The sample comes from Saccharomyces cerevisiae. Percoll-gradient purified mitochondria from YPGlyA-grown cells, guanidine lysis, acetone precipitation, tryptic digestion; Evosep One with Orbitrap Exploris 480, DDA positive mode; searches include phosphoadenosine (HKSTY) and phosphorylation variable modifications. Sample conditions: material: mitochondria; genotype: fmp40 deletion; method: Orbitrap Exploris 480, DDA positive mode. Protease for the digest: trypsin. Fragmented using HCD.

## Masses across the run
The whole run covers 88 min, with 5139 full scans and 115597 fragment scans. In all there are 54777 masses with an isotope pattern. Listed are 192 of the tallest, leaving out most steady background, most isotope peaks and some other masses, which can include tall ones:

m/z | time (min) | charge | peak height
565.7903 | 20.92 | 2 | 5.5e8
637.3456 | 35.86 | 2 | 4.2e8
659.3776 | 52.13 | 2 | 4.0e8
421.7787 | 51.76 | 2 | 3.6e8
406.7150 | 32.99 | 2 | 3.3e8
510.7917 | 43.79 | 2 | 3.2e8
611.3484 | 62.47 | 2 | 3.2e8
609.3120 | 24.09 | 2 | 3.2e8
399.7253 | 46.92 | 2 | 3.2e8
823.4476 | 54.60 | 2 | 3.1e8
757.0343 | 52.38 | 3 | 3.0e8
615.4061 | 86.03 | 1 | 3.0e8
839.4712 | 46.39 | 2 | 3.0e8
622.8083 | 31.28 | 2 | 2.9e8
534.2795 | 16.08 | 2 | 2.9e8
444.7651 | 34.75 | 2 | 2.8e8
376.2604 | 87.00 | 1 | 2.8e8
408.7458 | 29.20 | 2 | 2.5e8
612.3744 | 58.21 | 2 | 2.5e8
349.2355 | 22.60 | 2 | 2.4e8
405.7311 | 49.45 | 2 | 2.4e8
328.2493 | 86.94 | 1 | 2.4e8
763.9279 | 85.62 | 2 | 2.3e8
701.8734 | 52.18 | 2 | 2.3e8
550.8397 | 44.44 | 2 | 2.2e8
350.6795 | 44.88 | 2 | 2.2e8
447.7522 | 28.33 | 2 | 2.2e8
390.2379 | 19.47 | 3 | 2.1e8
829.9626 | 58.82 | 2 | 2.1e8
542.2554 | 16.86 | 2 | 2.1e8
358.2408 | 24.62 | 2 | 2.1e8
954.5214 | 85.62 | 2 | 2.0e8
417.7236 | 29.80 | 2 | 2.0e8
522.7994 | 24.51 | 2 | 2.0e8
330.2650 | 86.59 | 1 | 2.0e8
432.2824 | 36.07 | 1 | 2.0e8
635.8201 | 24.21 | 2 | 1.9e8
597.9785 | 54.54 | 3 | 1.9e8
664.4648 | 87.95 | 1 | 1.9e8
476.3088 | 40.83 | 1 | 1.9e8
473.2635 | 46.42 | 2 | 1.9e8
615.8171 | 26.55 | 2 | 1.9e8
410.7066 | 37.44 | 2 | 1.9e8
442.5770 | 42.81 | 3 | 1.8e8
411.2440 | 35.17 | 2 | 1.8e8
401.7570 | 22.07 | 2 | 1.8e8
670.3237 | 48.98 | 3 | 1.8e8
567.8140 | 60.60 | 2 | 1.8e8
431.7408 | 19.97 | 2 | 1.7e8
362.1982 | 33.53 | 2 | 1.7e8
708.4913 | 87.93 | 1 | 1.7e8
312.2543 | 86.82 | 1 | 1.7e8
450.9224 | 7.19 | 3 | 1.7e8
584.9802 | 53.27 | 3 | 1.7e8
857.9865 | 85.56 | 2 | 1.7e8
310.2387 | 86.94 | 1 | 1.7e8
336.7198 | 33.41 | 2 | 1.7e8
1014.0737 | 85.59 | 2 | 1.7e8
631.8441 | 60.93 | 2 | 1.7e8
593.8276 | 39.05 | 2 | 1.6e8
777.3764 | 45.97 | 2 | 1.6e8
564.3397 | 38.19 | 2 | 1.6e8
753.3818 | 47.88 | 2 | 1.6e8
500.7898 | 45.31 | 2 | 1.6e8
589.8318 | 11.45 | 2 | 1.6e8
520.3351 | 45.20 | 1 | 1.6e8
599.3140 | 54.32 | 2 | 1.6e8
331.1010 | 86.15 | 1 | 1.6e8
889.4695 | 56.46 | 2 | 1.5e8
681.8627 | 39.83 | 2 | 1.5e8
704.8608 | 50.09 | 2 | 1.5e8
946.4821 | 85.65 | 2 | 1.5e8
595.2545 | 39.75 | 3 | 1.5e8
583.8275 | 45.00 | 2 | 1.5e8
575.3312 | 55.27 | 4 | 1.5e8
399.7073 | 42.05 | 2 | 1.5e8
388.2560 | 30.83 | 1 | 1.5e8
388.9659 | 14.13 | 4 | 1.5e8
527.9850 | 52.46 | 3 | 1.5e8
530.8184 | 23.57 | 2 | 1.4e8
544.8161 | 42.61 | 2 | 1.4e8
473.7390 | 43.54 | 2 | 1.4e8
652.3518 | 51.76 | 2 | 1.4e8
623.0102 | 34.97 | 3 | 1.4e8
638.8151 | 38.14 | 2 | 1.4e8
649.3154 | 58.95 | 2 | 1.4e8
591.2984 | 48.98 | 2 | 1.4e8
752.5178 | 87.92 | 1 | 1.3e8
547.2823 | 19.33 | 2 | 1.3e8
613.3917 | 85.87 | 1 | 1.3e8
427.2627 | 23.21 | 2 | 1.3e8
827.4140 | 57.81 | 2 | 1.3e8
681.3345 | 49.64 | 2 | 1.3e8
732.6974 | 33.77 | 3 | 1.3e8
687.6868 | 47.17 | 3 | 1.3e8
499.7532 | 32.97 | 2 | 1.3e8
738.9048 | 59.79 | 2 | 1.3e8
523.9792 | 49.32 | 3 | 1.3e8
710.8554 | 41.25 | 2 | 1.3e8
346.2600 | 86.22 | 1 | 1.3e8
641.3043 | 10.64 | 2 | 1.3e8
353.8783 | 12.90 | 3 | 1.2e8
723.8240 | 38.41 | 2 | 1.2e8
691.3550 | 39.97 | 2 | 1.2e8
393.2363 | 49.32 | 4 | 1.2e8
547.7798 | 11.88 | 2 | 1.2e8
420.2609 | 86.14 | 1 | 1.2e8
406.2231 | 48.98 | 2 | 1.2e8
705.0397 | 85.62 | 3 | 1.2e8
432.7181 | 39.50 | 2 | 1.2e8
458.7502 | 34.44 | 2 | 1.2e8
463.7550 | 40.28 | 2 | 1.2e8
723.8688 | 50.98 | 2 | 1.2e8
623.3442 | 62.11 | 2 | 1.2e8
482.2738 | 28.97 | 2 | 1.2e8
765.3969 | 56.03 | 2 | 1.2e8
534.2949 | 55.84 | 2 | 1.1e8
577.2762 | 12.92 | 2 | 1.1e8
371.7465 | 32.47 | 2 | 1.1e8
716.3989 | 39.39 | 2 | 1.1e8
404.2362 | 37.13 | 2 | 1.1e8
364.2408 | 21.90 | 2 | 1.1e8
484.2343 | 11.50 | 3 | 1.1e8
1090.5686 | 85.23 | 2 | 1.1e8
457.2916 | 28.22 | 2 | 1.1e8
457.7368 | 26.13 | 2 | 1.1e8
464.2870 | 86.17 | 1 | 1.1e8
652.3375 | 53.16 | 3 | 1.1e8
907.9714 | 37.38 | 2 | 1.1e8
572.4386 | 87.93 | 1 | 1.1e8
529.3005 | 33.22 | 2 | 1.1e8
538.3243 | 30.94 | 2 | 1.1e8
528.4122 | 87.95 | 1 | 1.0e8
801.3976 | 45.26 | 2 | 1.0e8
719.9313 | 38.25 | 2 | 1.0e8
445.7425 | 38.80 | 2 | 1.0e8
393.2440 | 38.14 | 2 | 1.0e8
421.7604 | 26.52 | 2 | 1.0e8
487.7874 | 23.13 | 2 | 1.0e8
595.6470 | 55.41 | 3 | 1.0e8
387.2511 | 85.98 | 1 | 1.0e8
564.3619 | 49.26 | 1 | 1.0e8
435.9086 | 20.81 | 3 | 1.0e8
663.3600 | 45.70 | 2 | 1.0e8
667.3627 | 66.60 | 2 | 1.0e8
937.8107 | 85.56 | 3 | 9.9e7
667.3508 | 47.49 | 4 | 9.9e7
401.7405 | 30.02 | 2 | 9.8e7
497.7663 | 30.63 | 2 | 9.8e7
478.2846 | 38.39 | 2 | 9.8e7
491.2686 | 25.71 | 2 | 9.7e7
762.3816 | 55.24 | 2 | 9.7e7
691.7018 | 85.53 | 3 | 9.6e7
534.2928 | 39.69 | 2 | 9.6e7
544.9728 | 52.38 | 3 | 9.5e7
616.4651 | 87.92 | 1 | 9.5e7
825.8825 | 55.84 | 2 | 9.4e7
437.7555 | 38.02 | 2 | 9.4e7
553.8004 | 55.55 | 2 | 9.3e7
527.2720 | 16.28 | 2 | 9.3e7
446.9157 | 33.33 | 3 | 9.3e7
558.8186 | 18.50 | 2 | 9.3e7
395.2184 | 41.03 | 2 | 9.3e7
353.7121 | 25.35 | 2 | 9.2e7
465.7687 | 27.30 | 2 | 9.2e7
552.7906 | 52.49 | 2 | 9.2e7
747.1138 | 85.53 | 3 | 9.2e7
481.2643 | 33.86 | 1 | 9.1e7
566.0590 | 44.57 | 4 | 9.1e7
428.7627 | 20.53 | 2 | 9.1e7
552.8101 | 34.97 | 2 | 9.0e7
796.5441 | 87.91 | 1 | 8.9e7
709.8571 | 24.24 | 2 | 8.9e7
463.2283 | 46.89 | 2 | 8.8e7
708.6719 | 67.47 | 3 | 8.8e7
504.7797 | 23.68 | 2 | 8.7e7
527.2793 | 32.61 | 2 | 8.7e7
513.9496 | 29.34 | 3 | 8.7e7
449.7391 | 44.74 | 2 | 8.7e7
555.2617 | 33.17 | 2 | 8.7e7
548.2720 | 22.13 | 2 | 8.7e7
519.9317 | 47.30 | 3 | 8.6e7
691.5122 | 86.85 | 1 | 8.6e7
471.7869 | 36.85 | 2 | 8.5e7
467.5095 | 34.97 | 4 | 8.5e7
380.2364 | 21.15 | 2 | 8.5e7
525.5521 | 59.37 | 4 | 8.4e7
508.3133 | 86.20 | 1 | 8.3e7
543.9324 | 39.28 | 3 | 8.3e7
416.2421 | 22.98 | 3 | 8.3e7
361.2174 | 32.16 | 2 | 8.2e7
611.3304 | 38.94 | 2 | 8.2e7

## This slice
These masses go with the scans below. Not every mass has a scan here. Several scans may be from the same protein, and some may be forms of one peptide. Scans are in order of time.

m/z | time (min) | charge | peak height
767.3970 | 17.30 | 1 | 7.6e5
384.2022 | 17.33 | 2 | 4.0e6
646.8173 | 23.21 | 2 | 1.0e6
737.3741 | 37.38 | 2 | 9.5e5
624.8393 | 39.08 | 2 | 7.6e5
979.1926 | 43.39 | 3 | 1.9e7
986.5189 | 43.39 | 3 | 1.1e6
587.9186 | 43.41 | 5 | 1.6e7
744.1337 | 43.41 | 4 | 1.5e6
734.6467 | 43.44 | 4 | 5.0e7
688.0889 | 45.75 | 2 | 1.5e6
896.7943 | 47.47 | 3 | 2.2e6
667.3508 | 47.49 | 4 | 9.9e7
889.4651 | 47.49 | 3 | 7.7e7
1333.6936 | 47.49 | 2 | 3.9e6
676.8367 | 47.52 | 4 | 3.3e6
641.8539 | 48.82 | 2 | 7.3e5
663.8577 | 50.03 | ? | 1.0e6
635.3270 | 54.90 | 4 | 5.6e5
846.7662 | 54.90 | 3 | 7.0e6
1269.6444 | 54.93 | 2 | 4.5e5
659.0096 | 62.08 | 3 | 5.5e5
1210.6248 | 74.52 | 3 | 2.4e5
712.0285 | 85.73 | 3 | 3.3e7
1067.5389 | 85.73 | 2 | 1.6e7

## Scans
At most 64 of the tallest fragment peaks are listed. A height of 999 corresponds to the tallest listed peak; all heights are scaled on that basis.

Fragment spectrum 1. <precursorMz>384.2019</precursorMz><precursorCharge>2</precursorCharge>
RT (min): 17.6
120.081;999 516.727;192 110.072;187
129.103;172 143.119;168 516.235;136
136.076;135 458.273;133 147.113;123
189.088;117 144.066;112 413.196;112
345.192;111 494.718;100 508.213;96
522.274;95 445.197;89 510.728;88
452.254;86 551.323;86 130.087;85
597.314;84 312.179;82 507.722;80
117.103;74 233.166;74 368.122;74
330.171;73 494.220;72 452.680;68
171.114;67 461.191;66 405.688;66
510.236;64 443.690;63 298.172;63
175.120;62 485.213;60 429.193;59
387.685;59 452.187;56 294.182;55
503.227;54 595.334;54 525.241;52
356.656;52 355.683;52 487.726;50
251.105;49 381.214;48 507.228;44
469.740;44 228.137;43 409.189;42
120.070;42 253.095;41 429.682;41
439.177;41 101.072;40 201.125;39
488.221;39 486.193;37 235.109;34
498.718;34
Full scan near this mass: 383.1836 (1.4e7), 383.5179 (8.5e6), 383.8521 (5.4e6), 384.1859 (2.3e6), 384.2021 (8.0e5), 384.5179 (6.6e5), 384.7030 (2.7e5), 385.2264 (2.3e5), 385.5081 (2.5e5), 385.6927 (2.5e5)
Assigned peaks:
| m/z | ion |
|---|---|
| 147.113 | y1 |
| 294.182 | y2 |
| 381.214 | y3 |
| 452.254 | y4 |
| 551.323 | y5 |
| 129.103 | y1-H2O |
| 130.087 | y1-NH3 |
| 189.088 | a2 |
| 120.081 | immonium F |
Likeliest peptide: DTVASFK 99%

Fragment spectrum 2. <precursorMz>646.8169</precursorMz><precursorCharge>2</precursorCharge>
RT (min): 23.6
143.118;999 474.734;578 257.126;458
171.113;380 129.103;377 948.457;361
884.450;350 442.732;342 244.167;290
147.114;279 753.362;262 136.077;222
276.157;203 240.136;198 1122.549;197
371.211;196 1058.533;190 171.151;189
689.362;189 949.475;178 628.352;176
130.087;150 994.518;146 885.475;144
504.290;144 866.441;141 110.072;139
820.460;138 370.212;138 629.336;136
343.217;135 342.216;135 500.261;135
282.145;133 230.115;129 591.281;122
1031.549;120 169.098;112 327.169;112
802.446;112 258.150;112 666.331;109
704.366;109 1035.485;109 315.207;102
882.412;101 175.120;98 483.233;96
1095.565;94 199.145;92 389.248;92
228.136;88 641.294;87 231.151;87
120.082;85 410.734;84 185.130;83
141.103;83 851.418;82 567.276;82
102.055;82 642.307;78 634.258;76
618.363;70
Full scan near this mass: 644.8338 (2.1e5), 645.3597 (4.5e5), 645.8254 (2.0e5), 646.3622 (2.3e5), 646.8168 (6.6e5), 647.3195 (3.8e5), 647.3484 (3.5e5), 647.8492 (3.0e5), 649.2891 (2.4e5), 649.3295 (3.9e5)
Assigned peaks:
| m/z | ion |
|---|---|
| 147.114 | y1 |
| 244.167 | y2 |
| 315.207 | y3 |
| 591.281 | y5 |
| 704.366 | y6 |
| 948.457 | y8 |
| 474.734 | y8²⁺ |
| 1035.485 | y9 |
| 171.113 | b2 |
| 258.150 | b3 |
| 129.103 | y1-H2O |
| 130.087 | y1-NH3 |
| 442.732 | y8-CH4SO²⁺ |
| 240.136 | b3-H2O |
| 327.169 | b4-H2O |
| 143.118 | a2 |
| 634.258 | internal PM(ox)LM(ox)E |
| 102.055 | immonium E |
Likeliest peptide: GISSPM(ox)LM(ox)EAPK 99%

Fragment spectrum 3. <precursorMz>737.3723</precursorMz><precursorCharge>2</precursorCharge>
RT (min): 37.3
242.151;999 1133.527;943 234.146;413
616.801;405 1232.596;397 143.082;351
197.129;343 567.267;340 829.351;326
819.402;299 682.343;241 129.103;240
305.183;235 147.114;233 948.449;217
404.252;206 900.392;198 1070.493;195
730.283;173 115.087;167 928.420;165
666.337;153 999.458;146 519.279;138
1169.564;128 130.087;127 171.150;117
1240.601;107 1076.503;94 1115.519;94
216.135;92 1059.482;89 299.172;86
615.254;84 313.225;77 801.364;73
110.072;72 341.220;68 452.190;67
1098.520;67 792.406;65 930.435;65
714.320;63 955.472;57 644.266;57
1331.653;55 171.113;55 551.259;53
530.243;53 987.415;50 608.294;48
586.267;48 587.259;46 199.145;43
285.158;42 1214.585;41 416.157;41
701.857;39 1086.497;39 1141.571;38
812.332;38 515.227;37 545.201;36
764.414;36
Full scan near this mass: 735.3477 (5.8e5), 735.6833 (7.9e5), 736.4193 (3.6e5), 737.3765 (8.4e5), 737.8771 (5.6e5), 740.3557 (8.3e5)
Assigned peaks:
| m/z | ion |
|---|---|
| 147.114 | y1 |
| 234.146 | y2 |
| 305.183 | y3 |
| 404.252 | y4 |
| 519.279 | y5 |
| 682.343 | y6 |
| 819.402 | y7 |
| 948.449 | y8 |
| 1076.503 | y9 |
| 1133.527 | y10 |
| 567.267 | y10²⁺ |
| 1232.596 | y11 |
| 616.801 | y11²⁺ |
| 1331.653 | y12 |
| 666.337 | y12²⁺ |
| 701.857 | y13²⁺ |
| 143.082 | b2 |
| 242.151 | b3 |
| 341.220 | b4 |
| 792.406 | b8 |
| 955.472 | b9 |
| 1070.493 | b10 |
| 1169.564 | b11 |
| 1240.601 | b12 |
| 129.103 | y1-H2O |
| 130.087 | y1-NH3 |
| 216.135 | y2-H2O |
| 930.435 | y8-H2O |
| 1059.482 | y9-NH3 |
| 530.243 | y9-NH3²⁺ |
| 1115.519 | y10-H2O |
| 1214.585 | y11-H2O |
| 608.294 | y11-NH3²⁺ |
| 115.087 | a2 |
| 313.225 | a4 |
| 1141.571 | a11 |
| 171.113 | internal AV |
| 171.150 | internal VV-CO |
| 199.145 | internal VV |
| 285.158 | internal VGQ |
| 416.157 | internal HYD |
| 452.190 | internal GQEH |
| 515.227 | internal HYDV |
| 545.201 | internal EHYD |
| 110.072 | immonium H |
Likeliest peptide: AAVVGQEHYDVASK 99%

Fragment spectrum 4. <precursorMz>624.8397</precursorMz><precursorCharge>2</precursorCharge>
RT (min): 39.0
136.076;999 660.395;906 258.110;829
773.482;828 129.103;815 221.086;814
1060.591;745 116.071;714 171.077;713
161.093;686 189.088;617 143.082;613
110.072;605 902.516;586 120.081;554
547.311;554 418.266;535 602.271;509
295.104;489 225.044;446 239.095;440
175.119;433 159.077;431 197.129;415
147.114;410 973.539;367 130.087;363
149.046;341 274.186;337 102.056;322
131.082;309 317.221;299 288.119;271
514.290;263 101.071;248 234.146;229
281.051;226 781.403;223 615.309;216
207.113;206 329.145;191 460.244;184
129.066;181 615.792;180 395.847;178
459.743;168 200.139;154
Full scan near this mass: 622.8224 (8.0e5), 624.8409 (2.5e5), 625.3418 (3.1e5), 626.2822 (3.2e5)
Assigned peaks:
| m/z | ion |
|---|---|
| 147.114 | y1 |
| 317.221 | y3 |
| 418.266 | y4 |
| 547.311 | y5 |
| 660.395 | y6 |
| 773.482 | y7 |
| 902.516 | y8 |
| 1060.591 | y10 |
| 189.088 | b2 |
| 129.103 | y1-H2O |
| 130.087 | y1-NH3 |
| 171.077 | b2-H2O |
| 258.110 | b3-H2O |
| 329.145 | b4-H2O |
| 161.093 | a2 |
| 131.082 | internal SA-CO |
| 159.077 | internal SA |
| 288.119 | internal SAE |
| 102.056 | immonium E |
Likeliest peptide: STSAEILETGIK 99%

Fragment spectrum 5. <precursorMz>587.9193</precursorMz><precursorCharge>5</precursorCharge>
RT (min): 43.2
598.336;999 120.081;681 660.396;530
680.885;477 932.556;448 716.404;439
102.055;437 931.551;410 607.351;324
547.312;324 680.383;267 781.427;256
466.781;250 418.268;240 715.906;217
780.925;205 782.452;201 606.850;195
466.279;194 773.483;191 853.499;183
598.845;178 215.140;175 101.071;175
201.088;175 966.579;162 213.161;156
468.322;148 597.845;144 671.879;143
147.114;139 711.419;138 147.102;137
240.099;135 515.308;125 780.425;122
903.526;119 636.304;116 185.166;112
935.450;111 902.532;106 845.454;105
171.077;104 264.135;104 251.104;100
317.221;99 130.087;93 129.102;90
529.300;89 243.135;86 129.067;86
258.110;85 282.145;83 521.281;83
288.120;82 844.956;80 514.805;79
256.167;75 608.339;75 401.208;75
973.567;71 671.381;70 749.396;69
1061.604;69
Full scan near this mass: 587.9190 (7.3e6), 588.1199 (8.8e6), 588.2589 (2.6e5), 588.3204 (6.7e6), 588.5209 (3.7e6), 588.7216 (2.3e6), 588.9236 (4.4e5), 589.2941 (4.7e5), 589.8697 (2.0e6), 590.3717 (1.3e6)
Compared with scan 4, this peptide measures about 1686.90 Da heavier. Recurring here: scan 4's y1, y3, y4, y5, y6, y7 and y8.
Assigned peaks:
| m/z | ion |
|---|---|
| 147.114 | y1 |
| 317.221 | y3 |
| 418.268 | y4 |
| 547.312 | y5 |
| 660.396 | y6 |
| 773.483 | y7 |
| 902.532 | y8 |
| 973.567 | y9 |
| 931.551 | b8 |
| 466.279 | b8²⁺ |
| 514.805 | b9²⁺ |
| 606.850 | b11²⁺ |
| 680.383 | b12²⁺ |
| 715.906 | b13²⁺ |
| 780.425 | b14²⁺ |
| 129.102 | y1-H2O |
| 130.087 | y1-NH3 |
| 529.300 | y5-H2O |
| 597.845 | b11-H2O²⁺ |
| 598.336 | b11-NH3²⁺ |
| 671.381 | b12-H2O²⁺ |
| 671.879 | b12-NH3²⁺ |
| 201.088 | internal AE |
| 215.140 | internal EI-CO |
| 240.099 | internal EQ-H2O |
| 243.135 | internal EI |
| 258.110 | internal EQ |
| 264.135 | internal PPS-H2O |
| 282.145 | internal PPS |
| 288.120 | internal SAE |
| 401.208 | internal SAEI |
| 101.071 | immonium Q |
| 102.055 | immonium E |
| 120.081 | immonium F |
| 780.925 | b14²⁺ iso1 |
| 781.427 | b14²⁺ iso2 |
| 932.556 | b8 iso1 |
Likeliest peptide: LRKPIHADPPSFAEQSTSAEILETGIK 99%

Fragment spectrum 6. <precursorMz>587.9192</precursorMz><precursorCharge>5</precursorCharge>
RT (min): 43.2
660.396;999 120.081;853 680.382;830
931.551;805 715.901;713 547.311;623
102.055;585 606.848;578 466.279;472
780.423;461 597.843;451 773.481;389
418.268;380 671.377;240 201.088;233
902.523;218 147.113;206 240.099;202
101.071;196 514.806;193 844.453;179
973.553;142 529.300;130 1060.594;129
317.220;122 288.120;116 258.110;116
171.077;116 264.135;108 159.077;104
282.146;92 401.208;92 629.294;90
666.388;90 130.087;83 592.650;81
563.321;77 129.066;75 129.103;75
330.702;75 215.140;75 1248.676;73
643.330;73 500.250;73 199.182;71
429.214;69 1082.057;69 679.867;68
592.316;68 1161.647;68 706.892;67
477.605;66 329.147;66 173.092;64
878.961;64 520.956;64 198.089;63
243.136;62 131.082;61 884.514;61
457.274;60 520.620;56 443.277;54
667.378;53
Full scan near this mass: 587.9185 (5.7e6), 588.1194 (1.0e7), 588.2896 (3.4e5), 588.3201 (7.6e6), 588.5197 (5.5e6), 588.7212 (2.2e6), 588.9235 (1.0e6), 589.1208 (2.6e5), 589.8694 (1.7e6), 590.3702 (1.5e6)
The same precursor as scan 5 and at about the same time. Recurring here: scan 5's y1, y3, y4, y5, y6, y7, y8 and y9.
Assigned peaks:
| m/z | ion |
|---|---|
| 147.113 | y1 |
| 317.220 | y3 |
| 418.268 | y4 |
| 547.311 | y5 |
| 660.396 | y6 |
| 330.702 | y6²⁺ |
| 773.481 | y7 |
| 902.523 | y8 |
| 973.553 | y9 |
| 1060.594 | y10 |
| 1161.647 | y11 |
| 1248.676 | y12 |
| 931.551 | b8 |
| 466.279 | b8²⁺ |
| 514.806 | b9²⁺ |
| 606.848 | b11²⁺ |
| 680.382 | b12²⁺ |
| 715.901 | b13²⁺ |
| 477.605 | b13³⁺ |
| 780.423 | b14²⁺ |
| 520.620 | b14³⁺ |
| 844.453 | b15²⁺ |
| 592.316 | b16³⁺ |
| 1082.057 | b20²⁺ |
| 129.103 | y1-H2O |
| 130.087 | y1-NH3 |
| 529.300 | y5-H2O |
| 884.514 | y8-H2O |
| 679.867 | y13-H2O²⁺ |
| 457.274 | b8-H2O²⁺ |
| 597.843 | b11-H2O²⁺ |
| 671.377 | b12-H2O²⁺ |
| 706.892 | b13-H2O²⁺ |
| 878.961 | b16-H2O²⁺ |
| 131.082 | internal SA-CO |
| 159.077 | internal SA |
| 173.092 | internal AE-CO |
| 201.088 | internal AE |
| 215.140 | internal EI-CO |
| 240.099 | internal EQ-H2O |
| 243.136 | internal EI |
| 258.110 | internal EQ |
| 264.135 | internal PPS-H2O |
| 282.146 | internal PPS |
| 288.120 | internal SAE |
| 329.147 | internal AEQ |
| 401.208 | internal SAEI |
| 429.214 | internal PPSF |
| 500.250 | internal PPSFA |
| 629.294 | internal PPSFAE |
| 101.071 | immonium Q |
| 102.055 | immonium E |
| 120.081 | immonium F |
| 520.956 | b14³⁺ iso1 |
| 592.650 | b16³⁺ iso1 |
Likeliest peptide: LRKPIHADPPSFAEQSTSAEILETGIK 99%

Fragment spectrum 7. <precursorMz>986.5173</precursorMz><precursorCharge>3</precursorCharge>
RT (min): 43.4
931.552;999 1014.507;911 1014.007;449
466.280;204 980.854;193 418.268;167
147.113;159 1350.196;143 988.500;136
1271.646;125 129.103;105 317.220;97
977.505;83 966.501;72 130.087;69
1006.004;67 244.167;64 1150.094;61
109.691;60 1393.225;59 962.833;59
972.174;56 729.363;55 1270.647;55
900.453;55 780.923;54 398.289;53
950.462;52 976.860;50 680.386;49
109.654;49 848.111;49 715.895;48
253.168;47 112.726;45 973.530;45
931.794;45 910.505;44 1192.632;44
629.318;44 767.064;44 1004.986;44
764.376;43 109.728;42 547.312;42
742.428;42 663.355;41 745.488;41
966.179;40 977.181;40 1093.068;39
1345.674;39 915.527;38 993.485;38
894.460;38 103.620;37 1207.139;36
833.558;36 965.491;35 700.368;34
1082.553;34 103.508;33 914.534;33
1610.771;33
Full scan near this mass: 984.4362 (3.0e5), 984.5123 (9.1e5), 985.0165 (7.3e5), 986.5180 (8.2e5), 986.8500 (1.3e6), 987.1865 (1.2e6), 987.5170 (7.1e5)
Assigned peaks:
| m/z | ion |
|---|---|
| 147.113 | y1 |
| 317.220 | y3 |
| 418.268 | y4 |
| 547.312 | y5 |
| 1270.647 | y12 |
| 764.376 | y14²⁺ |
| 965.491 | y18²⁺ |
| 1014.007 | y19²⁺ |
| 398.289 | b3 |
| 745.488 | b6 |
| 931.552 | b8 |
| 466.280 | b8²⁺ |
| 680.386 | b12²⁺ |
| 715.895 | b13²⁺ |
| 129.103 | y1-H2O |
| 130.087 | y1-NH3 |
| 1271.646 | y24-H2O²⁺ |
| 253.168 | b2-NH3 |
| 914.534 | b8-NH3 |
| 980.854 | precursor-NH3³⁺ |
| 1014.507 | y19²⁺ iso1 |
Likeliest peptide: LRKPIHADPPSFAEQSTSAEILETGIK plus a sodium ion in place of a proton (+21.982 Da), site not determined 40%; anything else 60%

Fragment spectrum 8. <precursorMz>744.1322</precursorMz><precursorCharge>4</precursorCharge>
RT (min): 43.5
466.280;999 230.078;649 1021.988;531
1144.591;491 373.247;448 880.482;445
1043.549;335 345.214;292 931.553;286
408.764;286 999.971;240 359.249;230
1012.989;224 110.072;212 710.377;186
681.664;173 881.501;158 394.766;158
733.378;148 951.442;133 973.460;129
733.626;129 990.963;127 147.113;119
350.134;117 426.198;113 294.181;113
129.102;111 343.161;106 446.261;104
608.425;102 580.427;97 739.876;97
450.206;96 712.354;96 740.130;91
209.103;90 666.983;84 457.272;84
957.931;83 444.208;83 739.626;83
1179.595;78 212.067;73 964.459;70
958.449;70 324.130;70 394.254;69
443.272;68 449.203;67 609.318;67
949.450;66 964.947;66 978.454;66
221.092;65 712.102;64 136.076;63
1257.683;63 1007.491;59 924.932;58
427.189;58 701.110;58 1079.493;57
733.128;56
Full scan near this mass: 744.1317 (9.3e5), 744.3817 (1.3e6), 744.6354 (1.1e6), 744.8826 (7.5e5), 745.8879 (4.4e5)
Assigned peaks:
| m/z | ion |
|---|---|
| 147.113 | y1 |
| 924.932 | y17²⁺ |
| 973.460 | y18²⁺ |
| 1021.988 | y19²⁺ |
| 1079.493 | y20²⁺ |
| 608.425 | b5 |
| 373.247 | b6²⁺ |
| 408.764 | b7²⁺ |
| 931.553 | b8 |
| 466.280 | b8²⁺ |
| 129.102 | y1-H2O |
| 964.459 | y18-H2O²⁺ |
| 964.947 | y18-NH3²⁺ |
| 1012.989 | y19-H2O²⁺ |
| 457.272 | b8-H2O²⁺ |
| 580.427 | a5 |
| 739.626 | precursor-H2O⁴⁺ |
| 739.876 | precursor-NH3⁴⁺ |
| 324.130 | internal HAD |
| 110.072 | immonium H |
| 740.130 | precursor-NH3⁴⁺ iso1 |
Likeliest peptide: LRKPIHADPPSFAEQSTSAEILETGIK, carrying a calcium ion in place of two protons (+37.947 Da) at an undetermined site 40%; anything else 60%

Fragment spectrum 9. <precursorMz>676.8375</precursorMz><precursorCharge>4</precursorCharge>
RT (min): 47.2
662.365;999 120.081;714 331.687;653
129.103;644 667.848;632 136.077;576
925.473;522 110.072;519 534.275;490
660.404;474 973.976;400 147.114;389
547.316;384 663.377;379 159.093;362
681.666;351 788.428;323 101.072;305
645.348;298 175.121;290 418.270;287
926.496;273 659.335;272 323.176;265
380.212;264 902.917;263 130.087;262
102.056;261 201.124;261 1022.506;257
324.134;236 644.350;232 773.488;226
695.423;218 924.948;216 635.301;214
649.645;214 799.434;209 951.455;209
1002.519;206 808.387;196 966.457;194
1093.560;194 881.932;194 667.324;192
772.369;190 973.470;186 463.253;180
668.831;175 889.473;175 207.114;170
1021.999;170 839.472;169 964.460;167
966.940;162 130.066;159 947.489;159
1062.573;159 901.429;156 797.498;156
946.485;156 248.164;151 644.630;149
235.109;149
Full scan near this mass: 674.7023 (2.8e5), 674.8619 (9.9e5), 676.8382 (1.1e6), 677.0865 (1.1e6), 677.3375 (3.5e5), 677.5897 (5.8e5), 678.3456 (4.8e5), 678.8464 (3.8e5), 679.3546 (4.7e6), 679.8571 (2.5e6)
Assigned peaks:
| m/z | ion |
|---|---|
| 147.114 | y1 |
| 418.270 | y4 |
| 547.316 | y5 |
| 660.404 | y6 |
| 773.488 | y7 |
| 772.369 | y14²⁺ |
| 924.948 | y17²⁺ |
| 973.470 | y18²⁺ |
| 1021.999 | y19²⁺ |
| 662.365 | b6 |
| 331.687 | b6²⁺ |
| 380.212 | b7²⁺ |
| 966.457 | b18²⁺ |
| 644.630 | b18³⁺ |
| 129.103 | y1-H2O |
| 130.087 | y1-NH3 |
| 201.124 | y4-NH3²⁺ |
| 964.460 | y18-H2O²⁺ |
| 644.350 | b6-H2O |
| 645.348 | b6-NH3 |
| 323.176 | b6-NH3²⁺ |
| 926.496 | b9-NH3 |
| 463.253 | b9-H2O²⁺ |
| 207.114 | internal SF-CO |
| 235.109 | internal SF |
| 324.134 | internal HAD |
| 534.275 | internal PIHAD |
| 101.072 | immonium Q |
| 102.056 | immonium E |
| 110.072 | immonium H |
| 120.081 | immonium F |
| 973.976 | y18²⁺ iso1 |
| 1022.506 | y19²⁺ iso1 |
Likeliest peptide: KPIHADPPSFAEQSTSAEILETGIK with a calcium ion in place of two protons (+37.947 Da) (unlocalised) 40%; anything else 60%

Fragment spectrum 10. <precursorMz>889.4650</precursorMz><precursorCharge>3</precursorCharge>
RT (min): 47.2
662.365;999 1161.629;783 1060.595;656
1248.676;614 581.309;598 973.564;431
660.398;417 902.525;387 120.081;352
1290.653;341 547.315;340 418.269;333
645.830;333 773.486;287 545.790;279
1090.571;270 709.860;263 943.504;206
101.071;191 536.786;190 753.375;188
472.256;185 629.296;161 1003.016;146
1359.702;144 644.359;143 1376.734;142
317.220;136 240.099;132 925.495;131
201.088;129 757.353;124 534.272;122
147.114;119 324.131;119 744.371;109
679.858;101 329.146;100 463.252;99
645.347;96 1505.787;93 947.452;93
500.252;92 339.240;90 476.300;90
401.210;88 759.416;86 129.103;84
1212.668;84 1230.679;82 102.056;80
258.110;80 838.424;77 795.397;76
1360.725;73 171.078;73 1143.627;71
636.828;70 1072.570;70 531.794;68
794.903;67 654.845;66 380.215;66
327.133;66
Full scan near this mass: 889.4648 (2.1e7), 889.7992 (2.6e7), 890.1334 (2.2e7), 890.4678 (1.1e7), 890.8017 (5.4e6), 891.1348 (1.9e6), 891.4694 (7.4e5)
Relative to scan 6, this peptide measures about 269.19 Da lighter. The peaks in common include that scan's y4, y5, y6, y7, y8, y9, y10 and y12. Moved by the same mass, divided by the ion's charge: that scan's b8 to 662.365 (b6 here), b9²⁺ to 380.215 (b7²⁺ here), b11²⁺ to 472.256 (b9²⁺ here), b12²⁺ to 545.790 (b10²⁺ here), b13²⁺ to 581.309 (b11²⁺ here).
Assigned peaks:
| m/z | ion |
|---|---|
| 147.114 | y1 |
| 317.220 | y3 |
| 418.269 | y4 |
| 547.315 | y5 |
| 660.398 | y6 |
| 773.486 | y7 |
| 902.525 | y8 |
| 973.564 | y9 |
| 1060.595 | y10 |
| 1248.676 | y12 |
| 1376.734 | y13 |
| 1505.787 | y14 |
| 1003.016 | y19²⁺ |
| 339.240 | b3 |
| 476.300 | b4 |
| 662.365 | b6 |
| 759.416 | b7 |
| 380.215 | b7²⁺ |
| 943.504 | b9 |
| 472.256 | b9²⁺ |
| 1090.571 | b10 |
| 545.790 | b10²⁺ |
| 581.309 | b11²⁺ |
| 1290.653 | b12 |
| 645.830 | b12²⁺ |
| 709.860 | b13²⁺ |
| 753.375 | b14²⁺ |
| 947.452 | b18²⁺ |
| 129.103 | y1-H2O |
| 1143.627 | y11-H2O |
| 1359.702 | y13-NH3 |
| 644.359 | b6-H2O |
| 925.495 | b9-H2O |
| 463.252 | b9-H2O²⁺ |
| 1072.570 | b10-H2O |
| 536.786 | b10-H2O²⁺ |
| 636.828 | b12-H2O²⁺ |
| 744.371 | b14-H2O²⁺ |
| 794.903 | b15-H2O²⁺ |
| 201.088 | internal AE |
| 240.099 | internal EQ-H2O |
| 258.110 | internal EQ |
| 324.131 | internal HAD |
| 329.146 | internal AEQ |
| 500.252 | internal PPSFA |
| 534.272 | internal PIHAD |
| 629.296 | internal PPSFAE |
| 101.071 | immonium Q |
| 102.056 | immonium E |
| 120.081 | immonium F |
| 795.397 | b15-H2O²⁺ iso1 |
Likeliest peptide: KPIHADPPSFAEQSTSAEILETGIK 99%

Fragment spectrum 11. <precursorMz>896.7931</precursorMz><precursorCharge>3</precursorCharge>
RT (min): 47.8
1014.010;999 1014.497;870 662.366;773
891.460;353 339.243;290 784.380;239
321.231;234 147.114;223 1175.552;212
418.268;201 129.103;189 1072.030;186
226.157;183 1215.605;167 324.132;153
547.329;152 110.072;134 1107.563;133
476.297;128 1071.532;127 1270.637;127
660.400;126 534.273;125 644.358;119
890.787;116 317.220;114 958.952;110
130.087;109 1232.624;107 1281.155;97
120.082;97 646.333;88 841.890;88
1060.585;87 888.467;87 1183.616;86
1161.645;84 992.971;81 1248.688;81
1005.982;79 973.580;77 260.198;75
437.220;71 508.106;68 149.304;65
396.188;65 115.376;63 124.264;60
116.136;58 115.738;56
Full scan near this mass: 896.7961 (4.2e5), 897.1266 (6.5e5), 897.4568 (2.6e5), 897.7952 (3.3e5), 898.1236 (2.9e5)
Relative to scan 10, this peptide measures about 21.98 Da heavier. The peaks in common include scan 10's b4, b6, y1, y3, y4, y6, y10 and y12. Moved by the same mass, divided by the ion's charge: that scan's y19²⁺ to 1014.010.
Assigned peaks:
| m/z | ion |
|---|---|
| 147.114 | y1 |
| 260.198 | y2 |
| 317.220 | y3 |
| 418.268 | y4 |
| 660.400 | y6 |
| 1060.585 | y10 |
| 1161.645 | y11 |
| 1248.688 | y12 |
| 1014.010 | y19²⁺ |
| 1175.552 | y22²⁺ |
| 226.157 | b2 |
| 339.243 | b3 |
| 476.297 | b4 |
| 547.329 | b5 |
| 662.366 | b6 |
| 1071.532 | b20²⁺ |
| 129.103 | y1-H2O |
| 130.087 | y1-NH3 |
| 321.231 | b3-H2O |
| 644.358 | b6-H2O |
| 1005.982 | b19-H2O²⁺ |
| 890.787 | precursor-H2O³⁺ |
| 324.132 | internal HAD |
| 437.220 | internal IHAD |
| 534.273 | internal PIHAD |
| 110.072 | immonium H |
| 120.082 | immonium F |
| 1072.030 | b20²⁺ iso1 |
Likeliest peptide: KPIHADPPSFAEQSTSAEILETGIK with a sodium ion in place of a proton (+21.982 Da); the site is not settled 90%

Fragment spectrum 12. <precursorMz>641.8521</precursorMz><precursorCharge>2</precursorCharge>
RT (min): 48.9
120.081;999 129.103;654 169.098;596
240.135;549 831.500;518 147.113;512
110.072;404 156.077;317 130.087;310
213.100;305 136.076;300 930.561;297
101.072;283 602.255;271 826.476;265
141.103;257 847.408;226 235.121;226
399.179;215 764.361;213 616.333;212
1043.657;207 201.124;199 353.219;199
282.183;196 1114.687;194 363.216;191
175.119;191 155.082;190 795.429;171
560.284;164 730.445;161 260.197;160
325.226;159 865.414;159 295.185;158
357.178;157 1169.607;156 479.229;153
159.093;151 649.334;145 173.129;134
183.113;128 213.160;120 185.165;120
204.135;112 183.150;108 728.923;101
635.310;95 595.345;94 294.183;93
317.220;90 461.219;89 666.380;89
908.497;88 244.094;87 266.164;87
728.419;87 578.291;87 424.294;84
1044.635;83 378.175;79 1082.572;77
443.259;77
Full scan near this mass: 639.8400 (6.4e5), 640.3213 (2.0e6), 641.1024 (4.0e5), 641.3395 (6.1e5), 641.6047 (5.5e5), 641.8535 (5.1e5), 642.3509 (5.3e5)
Assigned peaks:
| m/z | ion |
|---|---|
| 147.113 | y1 |
| 666.380 | y6 |
| 795.429 | y7 |
| 908.497 | y8 |
| 1082.572 | y10 |
| 1169.607 | y11 |
| 201.124 | b2 |
| 129.103 | y1-H2O |
| 130.087 | y1-NH3 |
| 183.113 | b2-H2O |
| 357.178 | b4-H2O |
| 173.129 | a2 |
| 120.081 | immonium F |
Likeliest peptide: ISSSIEFASLTK 98%

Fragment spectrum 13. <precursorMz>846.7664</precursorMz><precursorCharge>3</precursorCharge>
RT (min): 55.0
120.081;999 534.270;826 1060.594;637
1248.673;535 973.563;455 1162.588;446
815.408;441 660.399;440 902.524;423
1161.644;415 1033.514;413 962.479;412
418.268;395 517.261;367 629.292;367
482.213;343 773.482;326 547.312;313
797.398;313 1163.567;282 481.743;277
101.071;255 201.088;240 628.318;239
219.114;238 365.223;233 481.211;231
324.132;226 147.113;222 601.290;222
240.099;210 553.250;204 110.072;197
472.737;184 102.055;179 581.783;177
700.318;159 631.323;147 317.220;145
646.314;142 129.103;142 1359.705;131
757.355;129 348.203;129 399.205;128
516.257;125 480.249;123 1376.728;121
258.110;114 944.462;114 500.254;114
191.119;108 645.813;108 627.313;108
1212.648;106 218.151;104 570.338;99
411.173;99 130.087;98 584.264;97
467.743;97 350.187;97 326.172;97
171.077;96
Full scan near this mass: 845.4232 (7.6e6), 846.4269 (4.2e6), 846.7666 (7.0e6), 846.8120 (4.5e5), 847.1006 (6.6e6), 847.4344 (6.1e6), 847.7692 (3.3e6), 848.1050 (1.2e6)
Relative to scan 10, this peptide measures about 128.10 Da lighter. The peaks in common include scan 10's y5, y6, y7, y8, y9, y10, y12 and y13. Shifted by that mass: that scan's b4 to 348.203 (b3 here), b6 to 534.270 (b5 here), b7 to 631.323 (b6 here), b9 to 815.408 (b8 here), b10 to 962.479 (b9 here).
Assigned peaks:
| m/z | ion |
|---|---|
| 147.113 | y1 |
| 317.220 | y3 |
| 418.268 | y4 |
| 547.312 | y5 |
| 660.399 | y6 |
| 773.482 | y7 |
| 902.524 | y8 |
| 973.563 | y9 |
| 1060.594 | y10 |
| 1161.644 | y11 |
| 1248.673 | y12 |
| 1376.728 | y13 |
| 348.203 | b3 |
| 534.270 | b5 |
| 631.323 | b6 |
| 815.408 | b8 |
| 962.479 | b9 |
| 481.743 | b9²⁺ |
| 1033.514 | b10 |
| 517.261 | b10²⁺ |
| 581.783 | b11²⁺ |
| 645.813 | b12²⁺ |
| 129.103 | y1-H2O |
| 130.087 | y1-NH3 |
| 1359.705 | y13-NH3 |
| 516.257 | b5-H2O |
| 797.398 | b8-H2O |
| 399.205 | b8-H2O²⁺ |
| 944.462 | b9-H2O |
| 472.737 | b9-H2O²⁺ |
| 191.119 | internal FA-CO |
| 201.088 | internal AE |
| 219.114 | internal FA |
| 240.099 | internal EQ-H2O |
| 258.110 | internal EQ |
| 324.132 | internal HAD |
| 500.254 | internal PPSFA |
| 629.292 | internal PPSFAE |
| 101.071 | immonium Q |
| 102.055 | immonium E |
| 110.072 | immonium H |
| 120.081 | immonium F |
| 646.314 | b12²⁺ iso1 |
Likeliest peptide: PIHADPPSFAEQSTSAEILETGIK 99%

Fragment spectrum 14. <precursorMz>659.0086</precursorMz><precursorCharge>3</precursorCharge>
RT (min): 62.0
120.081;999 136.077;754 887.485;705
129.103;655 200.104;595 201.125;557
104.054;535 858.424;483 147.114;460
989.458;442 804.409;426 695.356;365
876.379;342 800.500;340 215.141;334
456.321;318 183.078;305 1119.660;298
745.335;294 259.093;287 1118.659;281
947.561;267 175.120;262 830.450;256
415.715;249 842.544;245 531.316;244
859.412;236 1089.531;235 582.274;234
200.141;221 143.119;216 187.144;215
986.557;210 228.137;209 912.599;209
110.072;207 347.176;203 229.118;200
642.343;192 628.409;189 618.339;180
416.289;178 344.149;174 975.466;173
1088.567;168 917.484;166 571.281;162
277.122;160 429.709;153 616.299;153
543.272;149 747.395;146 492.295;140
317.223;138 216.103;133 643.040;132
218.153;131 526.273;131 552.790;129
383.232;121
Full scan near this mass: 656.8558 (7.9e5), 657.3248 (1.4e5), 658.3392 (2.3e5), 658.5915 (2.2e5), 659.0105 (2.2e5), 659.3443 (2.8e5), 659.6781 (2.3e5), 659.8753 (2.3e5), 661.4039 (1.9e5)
Assigned peaks:
| m/z | ion |
|---|---|
| 147.114 | y1 |
| 218.153 | y2 |
| 317.223 | y3 |
| 416.289 | y4 |
| 531.316 | y5 |
| 830.450 | y8 |
| 887.485 | y9 |
| 986.557 | y10 |
| 695.356 | b6 |
| 858.424 | b7 |
| 429.709 | b7²⁺ |
| 989.458 | b8 |
| 129.103 | y1-H2O |
| 200.141 | y2-H2O |
| 201.125 | y2-NH3 |
| 642.343 | y6-H2O |
| 228.137 | internal GGI |
| 344.149 | internal EDV |
| 582.274 | internal PEHAF |
| 745.335 | internal PEHAFY |
| 104.054 | immonium M |
| 110.072 | immonium H |
| 120.081 | immonium F |
| 136.077 | immonium Y |
Likeliest peptide: IPEHAFYMVGGIEDVVAK 99%

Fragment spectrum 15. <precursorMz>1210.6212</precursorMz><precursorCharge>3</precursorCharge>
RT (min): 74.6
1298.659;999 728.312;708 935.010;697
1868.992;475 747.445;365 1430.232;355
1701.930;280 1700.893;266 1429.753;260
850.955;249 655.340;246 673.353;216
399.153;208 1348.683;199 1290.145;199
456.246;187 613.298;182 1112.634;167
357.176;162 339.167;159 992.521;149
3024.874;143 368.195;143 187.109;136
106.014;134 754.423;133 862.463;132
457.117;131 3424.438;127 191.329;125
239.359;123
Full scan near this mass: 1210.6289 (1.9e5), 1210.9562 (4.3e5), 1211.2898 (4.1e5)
Assigned peaks:
| m/z | ion |
|---|---|
| 747.445 | y7 |
| 862.463 | y8 |
| 1112.634 | y10 |
| 1700.893 | y16 |
| 850.955 | y16²⁺ |
| 1868.992 | y18 |
| 935.010 | y18²⁺ |
| 992.521 | y19²⁺ |
| 1298.659 | y25²⁺ |
| 187.109 | b2 |
| 673.353 | b7 |
| 1290.145 | y25-NH3²⁺ |
| 357.176 | b4-H2O |
| 456.246 | b5-H2O |
| 655.340 | b7-H2O |
| 754.423 | b8-H2O |
| 399.153 | internal PADD |
Likeliest peptide: SVTSVQAVYVPADDLTDPAPATTFAHLDATTVLSR 60%; anything else 40%

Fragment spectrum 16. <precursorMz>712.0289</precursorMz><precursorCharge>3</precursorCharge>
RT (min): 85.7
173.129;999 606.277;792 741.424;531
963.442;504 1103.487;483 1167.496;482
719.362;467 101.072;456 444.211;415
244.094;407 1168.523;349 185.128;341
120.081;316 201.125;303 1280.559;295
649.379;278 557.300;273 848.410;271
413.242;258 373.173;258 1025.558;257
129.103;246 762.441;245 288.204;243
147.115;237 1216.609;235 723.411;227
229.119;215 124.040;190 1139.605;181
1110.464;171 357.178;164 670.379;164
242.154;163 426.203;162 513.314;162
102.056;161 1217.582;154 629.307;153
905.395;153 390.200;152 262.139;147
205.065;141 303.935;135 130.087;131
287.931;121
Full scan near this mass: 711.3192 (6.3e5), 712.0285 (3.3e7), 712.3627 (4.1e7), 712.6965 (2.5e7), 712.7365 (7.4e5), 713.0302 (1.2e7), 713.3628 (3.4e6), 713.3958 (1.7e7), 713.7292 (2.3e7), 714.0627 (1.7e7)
Assigned peaks:
| m/z | ion |
|---|---|
| 147.115 | y1 |
| 262.139 | y2 |
| 390.200 | y3 |
| 606.277 | y5 |
| 719.362 | y6 |
| 848.410 | y7 |
| 963.442 | y8 |
| 1110.464 | y9 |
| 1167.496 | y10 |
| 1280.559 | y11 |
| 201.125 | b2 |
| 444.211 | b4 |
| 557.300 | b5 |
| 670.379 | b6 |
| 741.424 | b7 |
| 129.103 | y1-H2O |
| 130.087 | y1-NH3 |
| 373.173 | y3-NH3 |
| 1103.487 | y10-CH4SO |
| 426.203 | b4-H2O |
| 723.411 | b7-H2O |
| 173.129 | a2 |
| 185.128 | internal IA |
| 205.065 | internal GM(ox) |
| 229.119 | internal DI |
| 242.154 | internal LQ |
| 244.094 | internal QD |
| 357.178 | internal LQD |
| 413.242 | internal DIIA |
| 101.072 | immonium Q |
| 102.056 | immonium E |
Likeliest peptide: SLQDIIAILGM(ox)DELSEQDK 99%

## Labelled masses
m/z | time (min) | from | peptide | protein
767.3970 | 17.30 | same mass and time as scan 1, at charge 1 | DTVASFK | ATP2
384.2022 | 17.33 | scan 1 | DTVASFK | ATP2
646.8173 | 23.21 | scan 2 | GISSPM(ox)LM(ox)EAPK | ODC2
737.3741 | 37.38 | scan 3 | AAVVGQEHYDVASK | ATP2
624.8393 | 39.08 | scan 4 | STSAEILETGIK | ATP2
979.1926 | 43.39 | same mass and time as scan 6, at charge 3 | LRKPIHADPPSFAEQSTSAEILETGIK | ATP2
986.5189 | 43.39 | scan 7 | LRKPIHADPPSFAEQSTSAEILETGIK, carrying a sodium ion in place of a proton (+21.982 Da) at an undetermined site (only a guess) | ATP2, if the peptide is right
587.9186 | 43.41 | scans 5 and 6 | LRKPIHADPPSFAEQSTSAEILETGIK | ATP2
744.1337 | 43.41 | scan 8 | LRKPIHADPPSFAEQSTSAEILETGIK with a calcium ion in place of two protons (+37.947 Da); the site is not settled (only a guess) | ATP2, if the peptide is right
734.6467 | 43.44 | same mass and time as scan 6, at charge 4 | LRKPIHADPPSFAEQSTSAEILETGIK | ATP2
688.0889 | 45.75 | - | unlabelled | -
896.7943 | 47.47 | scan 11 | KPIHADPPSFAEQSTSAEILETGIK, carrying a sodium ion in place of a proton (+21.982 Da) at an undetermined site | ATP2
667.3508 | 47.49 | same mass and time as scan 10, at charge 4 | KPIHADPPSFAEQSTSAEILETGIK | ATP2
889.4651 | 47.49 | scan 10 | KPIHADPPSFAEQSTSAEILETGIK | ATP2
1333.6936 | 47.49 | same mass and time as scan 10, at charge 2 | KPIHADPPSFAEQSTSAEILETGIK | ATP2
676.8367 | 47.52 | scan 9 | KPIHADPPSFAEQSTSAEILETGIK with a calcium ion in place of two protons (+37.947 Da) (unlocalised) (only a guess) | ATP2, if the peptide is right
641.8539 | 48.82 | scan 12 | ISSSIEFASLTK | ARA1
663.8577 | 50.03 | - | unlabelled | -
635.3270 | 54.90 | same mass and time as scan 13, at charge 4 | PIHADPPSFAEQSTSAEILETGIK | ATP2
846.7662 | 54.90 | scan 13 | PIHADPPSFAEQSTSAEILETGIK | ATP2
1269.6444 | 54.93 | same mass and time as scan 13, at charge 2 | PIHADPPSFAEQSTSAEILETGIK | ATP2
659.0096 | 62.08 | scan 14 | IPEHAFYMVGGIEDVVAK | ATP2
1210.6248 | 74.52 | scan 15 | SVTSVQAVYVPADDLTDPAPATTFAHLDATTVLSR (uncertain) | ATP2, if the peptide is right
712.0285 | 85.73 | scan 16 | SLQDIIAILGM(ox)DELSEQDK | ATP2
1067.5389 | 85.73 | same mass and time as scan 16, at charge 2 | SLQDIIAILGM(ox)DELSEQDK | ATP2

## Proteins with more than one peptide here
- Scans 1, 3, 4, 5, 6, 10, 11, 13, 14 and 16: 8 peptides of ATP synthase subunit beta, mitochondrial (ATP2, P00830). These scans cover residues 146-172, 393-406, 416-434, 469-475 and 485-502 of its 511 residues. Scans 7, 8, 9 and 15 may belong here too.